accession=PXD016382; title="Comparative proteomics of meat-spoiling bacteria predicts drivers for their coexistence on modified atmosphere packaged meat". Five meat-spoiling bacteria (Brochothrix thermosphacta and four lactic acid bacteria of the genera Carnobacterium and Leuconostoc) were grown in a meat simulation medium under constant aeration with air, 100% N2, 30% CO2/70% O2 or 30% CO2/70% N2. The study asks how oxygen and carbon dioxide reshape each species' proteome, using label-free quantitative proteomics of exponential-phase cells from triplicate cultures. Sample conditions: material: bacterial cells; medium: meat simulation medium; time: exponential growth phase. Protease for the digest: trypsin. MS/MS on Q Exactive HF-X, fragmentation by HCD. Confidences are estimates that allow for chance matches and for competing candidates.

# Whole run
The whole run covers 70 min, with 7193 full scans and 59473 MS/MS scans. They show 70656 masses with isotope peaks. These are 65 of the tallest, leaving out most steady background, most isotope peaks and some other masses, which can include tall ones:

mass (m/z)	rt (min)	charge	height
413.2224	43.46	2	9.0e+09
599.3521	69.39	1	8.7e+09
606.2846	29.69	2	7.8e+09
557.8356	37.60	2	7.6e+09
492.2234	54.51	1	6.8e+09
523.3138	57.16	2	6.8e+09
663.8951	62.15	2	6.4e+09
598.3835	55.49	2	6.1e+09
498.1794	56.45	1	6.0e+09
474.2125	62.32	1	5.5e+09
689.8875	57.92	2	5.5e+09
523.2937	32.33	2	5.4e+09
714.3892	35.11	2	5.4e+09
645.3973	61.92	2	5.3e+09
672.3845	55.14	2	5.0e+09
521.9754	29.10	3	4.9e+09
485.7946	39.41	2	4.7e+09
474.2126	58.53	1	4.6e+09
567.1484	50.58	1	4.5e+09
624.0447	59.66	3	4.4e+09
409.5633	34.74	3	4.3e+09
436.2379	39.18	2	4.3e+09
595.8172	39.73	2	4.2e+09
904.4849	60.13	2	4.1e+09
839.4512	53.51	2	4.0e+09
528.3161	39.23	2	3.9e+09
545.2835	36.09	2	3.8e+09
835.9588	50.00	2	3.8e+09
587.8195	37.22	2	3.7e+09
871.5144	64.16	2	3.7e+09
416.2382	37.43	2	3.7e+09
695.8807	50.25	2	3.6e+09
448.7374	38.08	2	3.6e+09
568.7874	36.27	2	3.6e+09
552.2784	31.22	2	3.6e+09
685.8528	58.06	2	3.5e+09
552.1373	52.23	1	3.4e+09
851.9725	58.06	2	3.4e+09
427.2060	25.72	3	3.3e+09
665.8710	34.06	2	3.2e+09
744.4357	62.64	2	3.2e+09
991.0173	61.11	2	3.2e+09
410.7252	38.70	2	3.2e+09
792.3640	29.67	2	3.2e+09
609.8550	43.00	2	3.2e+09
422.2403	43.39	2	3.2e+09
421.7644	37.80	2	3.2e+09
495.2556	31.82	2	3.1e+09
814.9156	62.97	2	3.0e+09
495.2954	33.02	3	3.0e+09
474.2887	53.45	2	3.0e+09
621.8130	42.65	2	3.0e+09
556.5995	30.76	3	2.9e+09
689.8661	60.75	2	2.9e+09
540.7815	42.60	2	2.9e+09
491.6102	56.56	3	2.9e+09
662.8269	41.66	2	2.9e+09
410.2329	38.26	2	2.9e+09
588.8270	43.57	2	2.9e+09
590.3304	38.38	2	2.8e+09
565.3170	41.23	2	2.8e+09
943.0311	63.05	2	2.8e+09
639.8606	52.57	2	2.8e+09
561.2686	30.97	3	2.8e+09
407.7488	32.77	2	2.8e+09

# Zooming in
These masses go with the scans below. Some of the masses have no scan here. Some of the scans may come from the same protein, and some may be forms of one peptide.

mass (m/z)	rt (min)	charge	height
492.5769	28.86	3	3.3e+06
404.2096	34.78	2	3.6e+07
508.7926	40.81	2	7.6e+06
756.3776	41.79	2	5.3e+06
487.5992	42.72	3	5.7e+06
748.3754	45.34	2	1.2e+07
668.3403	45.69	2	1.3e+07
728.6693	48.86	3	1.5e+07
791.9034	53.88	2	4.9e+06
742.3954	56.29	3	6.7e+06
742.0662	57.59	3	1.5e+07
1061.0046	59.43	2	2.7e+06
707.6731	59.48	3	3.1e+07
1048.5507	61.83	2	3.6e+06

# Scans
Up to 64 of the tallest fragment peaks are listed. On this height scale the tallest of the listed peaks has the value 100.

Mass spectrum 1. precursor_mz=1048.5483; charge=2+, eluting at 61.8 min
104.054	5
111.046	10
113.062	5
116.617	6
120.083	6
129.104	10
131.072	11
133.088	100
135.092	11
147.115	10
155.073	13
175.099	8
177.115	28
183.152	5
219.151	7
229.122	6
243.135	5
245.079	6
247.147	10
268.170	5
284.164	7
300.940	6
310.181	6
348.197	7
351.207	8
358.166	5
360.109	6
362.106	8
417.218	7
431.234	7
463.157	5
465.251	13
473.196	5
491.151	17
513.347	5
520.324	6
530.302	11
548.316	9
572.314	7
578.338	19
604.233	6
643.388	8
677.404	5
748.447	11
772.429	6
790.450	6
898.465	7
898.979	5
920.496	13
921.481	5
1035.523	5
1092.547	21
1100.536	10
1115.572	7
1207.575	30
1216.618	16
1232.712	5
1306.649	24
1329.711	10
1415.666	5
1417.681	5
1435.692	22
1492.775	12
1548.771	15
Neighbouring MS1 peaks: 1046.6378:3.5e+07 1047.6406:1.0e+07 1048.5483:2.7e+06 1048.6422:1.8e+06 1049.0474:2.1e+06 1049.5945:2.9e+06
What each peak is: 120.083: immonium F | 129.104: y(1)-H2O | 147.115: y(1) | 219.151: a(2) | 229.122: EV internal | 243.135: LE internal | 247.147: b(2) | 348.197: b(3) | 351.207: y(3) | 417.218: b(4)-H2O | 465.251: y(4) | 520.324: a(5) | 530.302: b(5)-H2O | 548.316: b(5) | 578.338: y(5) | 643.388: b(6)-H2O | 677.404: y(6) | 748.447: y(7) | 772.429: b(7)-H2O | 790.450: b(7) | 920.496: y(9) | 1035.523: y(10) | 1092.547: y(11) | 1207.575: y(12) | 1306.649: y(13) | 1417.681: y(14)-H2O | 1435.692: y(14) | 1548.771: y(15)
First choice: VFTSLLEVDGDGDAVLNGFK, firm, 99%

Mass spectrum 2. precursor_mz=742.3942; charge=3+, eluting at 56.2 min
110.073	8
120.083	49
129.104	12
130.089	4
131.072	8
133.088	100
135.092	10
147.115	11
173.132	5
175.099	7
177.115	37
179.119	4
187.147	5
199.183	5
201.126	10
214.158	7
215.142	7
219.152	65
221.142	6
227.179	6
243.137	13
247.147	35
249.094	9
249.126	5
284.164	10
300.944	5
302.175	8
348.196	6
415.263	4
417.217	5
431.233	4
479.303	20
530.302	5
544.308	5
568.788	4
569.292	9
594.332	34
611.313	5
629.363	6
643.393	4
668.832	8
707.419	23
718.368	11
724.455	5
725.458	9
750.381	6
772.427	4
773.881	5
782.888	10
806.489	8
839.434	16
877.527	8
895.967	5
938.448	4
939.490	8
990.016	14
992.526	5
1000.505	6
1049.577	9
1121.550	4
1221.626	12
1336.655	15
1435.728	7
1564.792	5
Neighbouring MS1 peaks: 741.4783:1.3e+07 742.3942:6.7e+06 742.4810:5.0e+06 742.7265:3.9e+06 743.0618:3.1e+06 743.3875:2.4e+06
Relative to scan 1, this peptide measures about 129.08 Da heavier. Shared peaks include that scan's b(2), b(3) and y(1). Moved by the same mass: that scan's y(4) to 594.332 (y(5) here), y(5) to 707.419 (y(6) here), y(6) to 806.489 (y(7) here), y(7) to 877.527 (y(8) here), y(9) to 1049.577 (y(10) here).
What each peak is: 120.083: immonium F | 129.104: y(1)-H2O | 130.089: y(1)-NH3 | 147.115: y(1) | 173.132: SL-CO internal | 199.183: LL-CO internal | 201.126: SL internal | 215.142: LE-CO internal | 219.152: a(2) | 227.179: LL internal | 243.137: LE internal | 247.147: b(2) | 249.126: FT internal | 284.164: TSL-H2O internal | 302.175: TSL internal | 348.196: b(3) | 415.263: TSLL internal | 417.217: b(4)-H2O | 479.303: y(4) | 530.302: b(5)-H2O | 594.332: y(5) | 611.313: y(12)++ | 643.393: b(6)-H2O | 668.832: y(13)++ | 707.419: y(6) | 718.368: y(14)++ | 772.427: b(7)-H2O | 773.881: y(15)-H2O++ | 782.888: y(15)++ | 806.489: y(7) | 839.434: y(16)++ | 877.527: y(8) | 895.967: y(17)++ | 939.490: y(18)++ | 990.016: y(19)++ | 1049.577: y(10) | 1221.626: y(12) | 1336.655: y(13) | 1435.728: y(14)
First choice: VFTSLLEVDGDGDAVLN[+0.9840]GFKK, firm, 99%

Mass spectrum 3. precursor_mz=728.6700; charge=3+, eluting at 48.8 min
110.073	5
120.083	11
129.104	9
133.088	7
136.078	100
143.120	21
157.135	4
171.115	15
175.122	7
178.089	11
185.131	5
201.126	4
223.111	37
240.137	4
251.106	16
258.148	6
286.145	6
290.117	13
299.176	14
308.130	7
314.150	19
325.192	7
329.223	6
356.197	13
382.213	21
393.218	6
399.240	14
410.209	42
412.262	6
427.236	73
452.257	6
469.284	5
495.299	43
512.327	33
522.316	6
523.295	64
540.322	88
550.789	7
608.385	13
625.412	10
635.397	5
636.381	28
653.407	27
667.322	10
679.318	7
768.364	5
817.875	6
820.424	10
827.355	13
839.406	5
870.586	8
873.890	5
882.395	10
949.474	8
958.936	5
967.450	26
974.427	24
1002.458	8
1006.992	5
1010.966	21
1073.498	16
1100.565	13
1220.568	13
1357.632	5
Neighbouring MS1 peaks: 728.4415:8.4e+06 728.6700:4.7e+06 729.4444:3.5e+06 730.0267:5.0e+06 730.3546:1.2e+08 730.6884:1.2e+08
What each peak is: 110.073: immonium H | 120.083: immonium F | 136.078: immonium Y | 175.122: y(1) | 223.111: a(2) | 240.137: SGL-H2O internal | 251.106: b(2) | 258.148: SGL internal | 290.117: b(3)-H2O | 308.130: b(3) | 667.322: y(5) | 679.318: b(11)++ | 817.875: y(12)++ | 873.890: y(13)-NH3++ | 882.395: y(13)++ | 958.936: y(15)-NH3++ | 967.450: y(15)++ | 974.427: y(7) | 1002.458: y(16)-NH3++ | 1010.966: y(16)++ | 1073.498: y(8) | 1220.568: y(9) | 1357.632: b(11)
First choice: YSGLEYNHFVFC[+57.0215]SNQYR, firm, 99%

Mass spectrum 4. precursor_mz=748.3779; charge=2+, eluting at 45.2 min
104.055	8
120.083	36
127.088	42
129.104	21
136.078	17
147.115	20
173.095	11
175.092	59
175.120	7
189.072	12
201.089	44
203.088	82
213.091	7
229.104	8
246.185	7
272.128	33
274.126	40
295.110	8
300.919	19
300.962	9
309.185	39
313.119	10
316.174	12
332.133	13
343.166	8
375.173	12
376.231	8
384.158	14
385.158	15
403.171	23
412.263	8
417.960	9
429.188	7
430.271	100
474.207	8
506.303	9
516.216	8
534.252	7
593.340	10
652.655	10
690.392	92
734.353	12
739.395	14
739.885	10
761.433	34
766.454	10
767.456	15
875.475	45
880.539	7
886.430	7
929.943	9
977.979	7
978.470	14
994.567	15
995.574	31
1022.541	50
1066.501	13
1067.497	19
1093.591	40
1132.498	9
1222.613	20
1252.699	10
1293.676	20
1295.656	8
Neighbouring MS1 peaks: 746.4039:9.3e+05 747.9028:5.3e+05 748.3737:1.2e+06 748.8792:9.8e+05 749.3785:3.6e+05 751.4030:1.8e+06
What each peak is: 104.055: immonium M | 120.083: immonium F | 129.104: y(1)-H2O | 136.078: immonium Y | 147.115: y(1) | 173.095: AE-CO internal | 175.092: a(2) | 201.089: AE internal | 203.088: b(2) | 246.185: y(2) | 272.128: AEA internal | 274.126: b(3) | 332.133: MAE internal | 375.173: a(4) | 385.158: b(4)-H2O | 403.171: b(4) | 412.263: y(4)-H2O | 430.271: y(4) | 474.207: b(5) | 593.340: y(5) | 690.392: y(6) | 761.433: y(7) | 875.475: y(8) | 1022.541: y(9) | 1093.591: y(10) | 1293.676: y(12)
First choice: AMAEAFNAPYPSVK, firm, 99%

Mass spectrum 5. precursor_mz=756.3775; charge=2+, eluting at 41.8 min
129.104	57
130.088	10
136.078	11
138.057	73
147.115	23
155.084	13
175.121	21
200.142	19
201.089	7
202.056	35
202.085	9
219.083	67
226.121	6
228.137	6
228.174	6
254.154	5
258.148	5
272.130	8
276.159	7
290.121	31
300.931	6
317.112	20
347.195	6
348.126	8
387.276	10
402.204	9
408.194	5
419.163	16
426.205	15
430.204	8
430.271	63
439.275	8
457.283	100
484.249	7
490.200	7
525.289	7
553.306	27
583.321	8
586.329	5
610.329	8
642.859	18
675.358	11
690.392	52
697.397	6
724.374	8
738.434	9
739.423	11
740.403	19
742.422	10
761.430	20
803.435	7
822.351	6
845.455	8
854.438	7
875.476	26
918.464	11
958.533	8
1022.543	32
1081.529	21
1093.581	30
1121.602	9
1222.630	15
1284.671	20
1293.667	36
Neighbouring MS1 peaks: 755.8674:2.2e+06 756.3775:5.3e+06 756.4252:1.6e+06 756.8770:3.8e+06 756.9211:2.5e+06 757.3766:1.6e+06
Compared with scan 4, the neutral mass is about 16.00 Da heavier. The peaks in common include that scan's y(1), y(4), y(6), y(7), y(8), y(9), y(10) and y(12). Moved by the same mass: that scan's b(2) to 219.083, b(3) to 290.121, b(4) to 419.163, b(5) to 490.200.
What each peak is: 129.104: y(1)-H2O | 130.088: y(1)-NH3 | 136.078: immonium Y | 147.115: y(1) | 155.084: b(2)-CH4SO | 219.083: b(2) | 226.121: b(3)-CH4SO | 228.174: y(2)-H2O | 272.130: AEA internal | 290.121: b(3) | 348.126: M[+15.9949]AE internal | 419.163: b(4) | 426.205: b(5)-CH4SO | 430.271: y(4) | 490.200: b(5) | 690.392: y(6) | 724.374: parent-CH4SO++ | 761.430: y(7) | 822.351: b(8) | 875.476: y(8) | 1022.543: y(9) | 1093.581: y(10) | 1222.630: y(11) | 1293.667: y(12)
First choice: AM[+15.9949]AEAFNAPYPSVK, firm, 99%

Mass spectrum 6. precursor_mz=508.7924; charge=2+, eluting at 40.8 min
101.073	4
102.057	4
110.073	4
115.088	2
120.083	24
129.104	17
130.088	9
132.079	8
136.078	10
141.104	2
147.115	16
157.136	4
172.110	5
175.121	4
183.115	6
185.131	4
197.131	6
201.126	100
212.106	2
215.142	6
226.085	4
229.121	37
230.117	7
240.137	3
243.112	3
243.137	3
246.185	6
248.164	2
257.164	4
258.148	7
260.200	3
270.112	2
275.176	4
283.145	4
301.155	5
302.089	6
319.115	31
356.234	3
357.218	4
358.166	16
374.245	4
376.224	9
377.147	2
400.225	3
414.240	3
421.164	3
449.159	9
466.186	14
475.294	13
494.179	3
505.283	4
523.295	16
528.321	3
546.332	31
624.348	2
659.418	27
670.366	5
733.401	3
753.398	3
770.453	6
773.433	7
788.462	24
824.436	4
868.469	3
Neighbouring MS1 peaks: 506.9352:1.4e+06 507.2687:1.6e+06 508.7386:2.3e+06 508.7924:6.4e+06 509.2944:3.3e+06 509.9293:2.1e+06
What each peak is: 101.073: immonium Q | 102.057: immonium E | 129.104: y(1)-H2O | 130.088: y(1)-NH3 | 147.115: y(1) | 157.136: IA-CO internal | 185.131: IA internal | 201.126: a(2) | 212.106: TQ-H2O internal | 215.142: LE-CO internal | 229.121: b(2) | 230.117: TQ internal | 243.137: LE internal | 246.185: y(2) | 283.145: ATQ-H2O internal | 301.155: ATQ internal | 356.234: y(3)-H2O | 357.218: y(3)-NH3 | 358.166: b(3) | 374.245: y(3) | 400.225: ATQV internal | 414.240: IATQ internal | 475.294: y(4) | 528.321: y(5)-H2O | 546.332: y(5) | 659.418: y(6) | 770.453: y(7)-H2O | 788.462: y(7)
First choice: DLEIATQVK, firm, 99%

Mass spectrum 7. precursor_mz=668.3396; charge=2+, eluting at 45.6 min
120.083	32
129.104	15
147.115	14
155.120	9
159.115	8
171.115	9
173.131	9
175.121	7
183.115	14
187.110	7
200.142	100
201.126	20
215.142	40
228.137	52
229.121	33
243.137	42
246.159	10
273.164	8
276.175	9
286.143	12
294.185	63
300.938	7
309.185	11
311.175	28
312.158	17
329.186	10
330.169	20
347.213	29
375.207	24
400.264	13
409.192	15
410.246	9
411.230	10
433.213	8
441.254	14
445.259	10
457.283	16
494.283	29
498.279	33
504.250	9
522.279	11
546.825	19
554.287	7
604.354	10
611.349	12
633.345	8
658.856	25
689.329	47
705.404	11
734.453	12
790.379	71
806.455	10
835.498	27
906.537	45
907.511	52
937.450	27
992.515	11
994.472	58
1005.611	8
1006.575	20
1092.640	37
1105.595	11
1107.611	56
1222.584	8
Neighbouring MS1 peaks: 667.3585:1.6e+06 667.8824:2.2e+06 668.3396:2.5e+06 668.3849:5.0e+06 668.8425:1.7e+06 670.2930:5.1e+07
What each peak is: 120.083: immonium F | 175.121: y(1) | 201.126: a(2) | 229.121: b(2) | 246.159: y(2) | 286.143: DLG internal | 375.207: y(3) | 433.213: DLGF internal | 504.250: y(4) | 554.287: y(10)++ | 689.329: y(6) | 790.379: y(7) | 937.450: y(8) | 994.472: y(9) | 1222.584: y(11)
First choice: LDLGFTGQEEAR, fair, 65% or LDIGFTGQEEAR, speculative, 30%
The I/L forms fit the peaks equally well.
Looks chimeric with: NITVTTTFGPGVK, charge 2, m/z 667.88; its peaks: 147.115: y(1) | 228.137: b(2) | 329.186: b(3) | 400.264: y(4) | 457.283: y(5) | 604.354: y(6) | 705.404: y(7) | 806.455: y(8) | 1006.575: y(10) | 1107.611: y(11)

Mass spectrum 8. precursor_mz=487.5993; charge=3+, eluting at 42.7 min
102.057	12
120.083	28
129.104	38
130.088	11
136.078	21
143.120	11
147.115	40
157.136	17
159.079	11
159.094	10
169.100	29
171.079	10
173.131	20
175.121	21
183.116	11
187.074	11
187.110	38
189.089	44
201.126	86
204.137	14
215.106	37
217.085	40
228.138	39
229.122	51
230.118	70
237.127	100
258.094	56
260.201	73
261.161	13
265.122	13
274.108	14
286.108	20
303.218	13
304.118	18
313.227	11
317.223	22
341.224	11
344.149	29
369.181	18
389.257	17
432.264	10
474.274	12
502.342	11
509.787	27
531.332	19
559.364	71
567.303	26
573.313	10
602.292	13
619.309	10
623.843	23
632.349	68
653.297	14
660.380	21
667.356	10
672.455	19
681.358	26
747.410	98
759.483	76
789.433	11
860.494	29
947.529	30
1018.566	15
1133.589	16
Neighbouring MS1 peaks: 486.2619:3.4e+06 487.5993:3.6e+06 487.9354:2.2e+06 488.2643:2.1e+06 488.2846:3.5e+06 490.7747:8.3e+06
What each peak is: 102.057: immonium E | 129.104: y(1)-H2O | 130.088: y(1)-NH3 | 147.115: y(1) | 187.110: a(2) | 215.106: b(2) | 274.108: DAS internal | 303.218: y(2) | 344.149: DLD internal | 432.264: y(3) | 509.787: y(9)++ | 531.332: y(4) | 567.303: y(10)++ | 623.843: y(11)++ | 660.380: y(5) | 681.358: y(12)++ | 747.410: y(6) | 860.494: y(7) | 947.529: y(8) | 1018.566: y(9) | 1133.589: y(10)
First choice: VDLDASISEVERK, firm, 99%

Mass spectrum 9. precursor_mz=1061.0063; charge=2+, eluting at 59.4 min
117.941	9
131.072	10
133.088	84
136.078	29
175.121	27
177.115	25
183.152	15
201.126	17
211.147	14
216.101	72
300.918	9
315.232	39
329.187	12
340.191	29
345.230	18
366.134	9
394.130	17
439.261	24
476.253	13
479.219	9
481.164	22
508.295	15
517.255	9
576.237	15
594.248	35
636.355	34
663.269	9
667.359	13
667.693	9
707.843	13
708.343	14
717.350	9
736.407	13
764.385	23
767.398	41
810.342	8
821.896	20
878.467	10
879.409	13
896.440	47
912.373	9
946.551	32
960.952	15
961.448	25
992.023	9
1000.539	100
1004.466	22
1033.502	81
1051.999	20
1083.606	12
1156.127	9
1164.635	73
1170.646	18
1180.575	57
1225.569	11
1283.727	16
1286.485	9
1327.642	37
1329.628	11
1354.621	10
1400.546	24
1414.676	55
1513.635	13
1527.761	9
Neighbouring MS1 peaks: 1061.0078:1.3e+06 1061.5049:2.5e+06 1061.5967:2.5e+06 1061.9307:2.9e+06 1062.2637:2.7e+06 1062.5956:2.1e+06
What each peak is: 136.078: immonium Y | 175.121: y(1) | 201.126: b(2) | 345.230: y(3) | 366.134: SYD internal | 394.130: YDD internal | 479.219: b(4) | 481.164: SYDD internal | 508.295: y(4) | 517.255: y(9)++ | 576.237: b(5)-H2O | 594.248: b(5) | 636.355: y(6) | 707.843: y(12)++ | 708.343: y(12)++ iso1 | 764.385: y(13)++ | 767.398: y(7) | 821.896: y(14)++ | 879.409: y(15)++ | 896.440: y(8) | 960.952: y(16)++ | 961.448: y(16)++ iso1 | 1004.466: y(17)++ | 1033.502: y(9) | 1051.999: parent-H2O++ | 1180.575: y(10) | 1225.569: b(10) | 1327.642: y(11) | 1354.621: b(11) | 1414.676: y(12) | 1527.761: y(13)
First choice: ISYDDLSFFHEMGAYGIR, firm, 99%

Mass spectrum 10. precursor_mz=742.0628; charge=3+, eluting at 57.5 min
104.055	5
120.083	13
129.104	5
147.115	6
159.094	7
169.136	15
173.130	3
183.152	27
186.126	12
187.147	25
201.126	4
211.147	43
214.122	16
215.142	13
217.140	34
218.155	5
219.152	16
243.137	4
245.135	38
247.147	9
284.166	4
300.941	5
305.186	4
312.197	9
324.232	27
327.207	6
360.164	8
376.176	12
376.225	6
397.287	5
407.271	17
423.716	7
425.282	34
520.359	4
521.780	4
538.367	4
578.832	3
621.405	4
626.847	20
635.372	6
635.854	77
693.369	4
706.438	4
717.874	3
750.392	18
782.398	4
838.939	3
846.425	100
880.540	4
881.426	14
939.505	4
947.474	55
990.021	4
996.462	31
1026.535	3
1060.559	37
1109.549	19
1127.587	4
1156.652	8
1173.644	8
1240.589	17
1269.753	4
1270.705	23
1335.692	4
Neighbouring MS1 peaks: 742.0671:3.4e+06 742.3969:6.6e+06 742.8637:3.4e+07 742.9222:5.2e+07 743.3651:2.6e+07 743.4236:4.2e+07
Compared with scan 2, the neutral mass is about 0.99 Da lighter. The peaks in common include that scan's b(2) and y(1). Moved by the same mass, divided by the ion's charge: scan 2's y(6) to 706.438, y(14)++ to 717.874, y(15)++ to 782.398, y(16)++ to 838.939.
What each peak is: 120.083: immonium F | 129.104: y(1)-H2O | 147.115: y(1) | 219.152: a(2) | 247.147: b(2) | 706.438: y(6) | 717.874: y(14)++ | 782.398: y(15)++ | 838.939: y(16)++
First choice: VFTSLLEVDGDGDAVLNGFKK, good, 90%
Looks chimeric with: LMMLDMGSMVAGTK, charge 2, m/z 742.86; its peaks: 245.135: b(2) | 305.186: y(3) | 376.176: b(3) | 376.225: y(4) | 693.369: y(7) | 750.392: y(8) | 996.462: y(10) | 1109.549: y(11) | 1240.589: y(12)

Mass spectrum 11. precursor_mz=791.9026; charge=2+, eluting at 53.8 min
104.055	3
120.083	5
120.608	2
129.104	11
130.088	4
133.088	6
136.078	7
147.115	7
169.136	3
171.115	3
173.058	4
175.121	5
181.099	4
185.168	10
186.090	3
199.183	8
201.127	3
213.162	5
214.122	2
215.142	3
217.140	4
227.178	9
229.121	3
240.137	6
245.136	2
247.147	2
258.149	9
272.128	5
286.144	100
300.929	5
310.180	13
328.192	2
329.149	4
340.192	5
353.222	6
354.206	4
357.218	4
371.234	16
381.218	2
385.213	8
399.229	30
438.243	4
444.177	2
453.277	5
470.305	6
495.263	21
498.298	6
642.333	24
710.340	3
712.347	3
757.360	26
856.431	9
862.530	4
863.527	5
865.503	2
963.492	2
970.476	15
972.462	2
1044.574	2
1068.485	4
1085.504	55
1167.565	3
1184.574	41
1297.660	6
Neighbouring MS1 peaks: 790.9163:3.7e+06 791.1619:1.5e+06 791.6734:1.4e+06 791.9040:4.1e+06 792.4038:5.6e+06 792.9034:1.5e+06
What each peak is: 120.083: immonium F | 129.104: y(1)-H2O | 130.088: y(1)-NH3 | 136.078: immonium Y | 147.115: y(1) | 173.058: b(2) | 185.168: LV-CO internal | 186.090: GQ internal | 199.183: LL-CO internal | 201.127: DL-CO internal | 213.162: LV internal | 214.122: NV internal | 227.178: LL internal | 229.121: DL internal | 258.149: a(3) | 286.144: b(3) | 310.180: y(2) | 328.192: LVD internal | 329.149: VDN internal | 371.234: a(4) | 381.218: b(4)-H2O | 399.229: b(4) | 438.243: y(3) | 444.177: DNVD internal | 470.305: a(5) | 495.263: y(4) | 498.298: b(5) | 642.333: y(5) | 710.340: b(7)-NH3 | 757.360: y(6) | 856.431: y(7) | 970.476: y(8) | 1068.485: y(9)-NH3 | 1085.504: y(9) | 1184.574: y(10) | 1297.660: y(11)
First choice: GDLLVDNVDFGQYK, firm, 99%

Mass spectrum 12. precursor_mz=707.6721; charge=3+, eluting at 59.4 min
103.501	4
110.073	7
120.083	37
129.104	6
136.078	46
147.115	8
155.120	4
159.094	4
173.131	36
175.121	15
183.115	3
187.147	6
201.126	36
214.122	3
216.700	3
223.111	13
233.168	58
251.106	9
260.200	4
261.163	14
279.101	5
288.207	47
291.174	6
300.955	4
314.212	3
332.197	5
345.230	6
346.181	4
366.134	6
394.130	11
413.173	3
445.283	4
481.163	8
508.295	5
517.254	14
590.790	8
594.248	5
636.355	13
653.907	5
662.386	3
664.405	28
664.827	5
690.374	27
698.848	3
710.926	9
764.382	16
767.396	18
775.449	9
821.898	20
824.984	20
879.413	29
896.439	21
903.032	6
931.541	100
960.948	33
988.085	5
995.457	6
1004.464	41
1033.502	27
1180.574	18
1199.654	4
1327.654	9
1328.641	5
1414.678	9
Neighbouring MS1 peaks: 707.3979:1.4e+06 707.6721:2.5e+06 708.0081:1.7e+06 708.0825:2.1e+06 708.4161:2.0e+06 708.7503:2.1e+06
Same neutral mass as scan 9, at another charge and at about the same time. Shared peaks include scan 9's y(10), y(11), y(12), y(13)++, y(14)++, y(15)++, y(16)++ and y(17)++.
What each peak is: 110.073: immonium H | 120.083: immonium F | 136.078: immonium Y | 173.131: a(2) | 175.121: y(1) | 183.115: b(2)-H2O | 201.126: b(2) | 223.111: SY-CO internal | 251.106: SY internal | 279.101: YD internal | 288.207: y(2) | 345.230: y(3) | 346.181: b(3)-H2O | 366.134: SYD internal | 394.130: YDD internal | 481.163: SYDD internal | 508.295: y(4) | 517.254: y(9)++ | 590.790: y(10)++ | 594.248: b(5) | 636.355: y(6) | 764.382: y(13)++ | 767.396: y(7) | 821.898: y(14)++ | 879.413: y(15)++ | 896.439: y(8) | 960.948: y(16)++ | 995.457: y(17)-H2O++ | 1004.464: y(17)++ | 1033.502: y(9) | 1180.574: y(10) | 1327.654: y(11) | 1414.678: y(12)
First choice: ISYDDLSFFHEMGAYGIR, firm, 99%

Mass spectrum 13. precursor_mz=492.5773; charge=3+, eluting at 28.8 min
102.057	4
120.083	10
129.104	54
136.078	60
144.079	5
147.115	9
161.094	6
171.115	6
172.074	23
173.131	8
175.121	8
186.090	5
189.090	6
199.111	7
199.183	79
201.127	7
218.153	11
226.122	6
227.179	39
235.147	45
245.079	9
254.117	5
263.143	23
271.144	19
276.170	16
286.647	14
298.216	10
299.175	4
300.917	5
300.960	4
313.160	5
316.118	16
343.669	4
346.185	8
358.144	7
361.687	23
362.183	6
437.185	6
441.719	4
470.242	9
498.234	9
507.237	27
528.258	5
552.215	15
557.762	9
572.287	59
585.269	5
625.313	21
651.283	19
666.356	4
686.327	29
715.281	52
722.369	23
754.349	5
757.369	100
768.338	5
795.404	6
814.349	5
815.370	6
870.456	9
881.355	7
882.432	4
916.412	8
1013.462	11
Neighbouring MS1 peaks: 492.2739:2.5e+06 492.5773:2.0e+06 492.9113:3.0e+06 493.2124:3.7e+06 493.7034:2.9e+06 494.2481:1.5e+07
What each peak is: 102.057: immonium E | 120.083: immonium F | 136.078: immonium Y | 175.121: y(1) | 276.170: y(2) | 313.160: y(5)++ | 361.687: y(6)++ | 528.258: y(4) | 625.313: y(5) | 722.369: y(6) | 754.349: b(6)
First choice: YKDEAFPPHDTR, good, 90%
Looks chimeric with: IIANPEGNR, charge 2, m/z 492.27; its peaks: 227.179: b(2) | 298.216: b(3) | 346.185: y(3) | 572.287: y(5) | 686.327: y(6) | 757.369: y(7) | 870.456: y(8)

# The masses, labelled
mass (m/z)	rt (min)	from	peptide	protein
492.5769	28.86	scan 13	YKDEAFPPHDTR	DUF871 domain-containing protein (A0A7Z8G538)
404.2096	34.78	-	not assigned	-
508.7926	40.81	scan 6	DLEIATQVK	DUF871 domain-containing protein (A0A7Z8G538)
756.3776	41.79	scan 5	AM[+15.9949]AEAFNAPYPSVK	DUF871 domain-containing protein (A0A7Z8G538)
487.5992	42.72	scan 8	VDLDASISEVERK	DUF871 domain-containing protein (A0A7Z8G538)
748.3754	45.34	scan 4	AMAEAFNAPYPSVK	DUF871 domain-containing protein (A0A7Z8G538)
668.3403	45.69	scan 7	LDLGFTGQEEAR (I or L uncertain)	DUF871 domain-containing protein (A0A7Z8G538)
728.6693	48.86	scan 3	YSGLEYNHFVFC[+57.0215]SNQYR	DUF871 domain-containing protein (A0A7Z8G538)
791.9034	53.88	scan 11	GDLLVDNVDFGQYK	DUF871 domain-containing protein (A0A7Z8G538)
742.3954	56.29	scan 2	VFTSLLEVDGDGDAVLN[+0.9840]GFKK	DUF871 domain-containing protein (A0A7Z8G538)
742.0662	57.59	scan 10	VFTSLLEVDGDGDAVLNGFKK	DUF871 domain-containing protein (A0A7Z8G538)
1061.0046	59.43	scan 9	ISYDDLSFFHEMGAYGIR	DUF871 domain-containing protein (A0A7Z8G538)
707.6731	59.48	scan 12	ISYDDLSFFHEMGAYGIR	DUF871 domain-containing protein (A0A7Z8G538)
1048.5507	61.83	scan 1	VFTSLLEVDGDGDAVLNGFK	DUF871 domain-containing protein (A0A7Z8G538)

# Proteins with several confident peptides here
- Scans 1, 2, 3, 4, 5, 6, 7, 8, 9, 10, 11, 12 and 13: 10 peptides of DUF871 domain-containing protein (CKN69_07580, A0A7Z8G538). These scans cover residues 33-53, 79-108, 153-169, 203-211, 236-262, 289-300 and 305-318 of its 363 residues.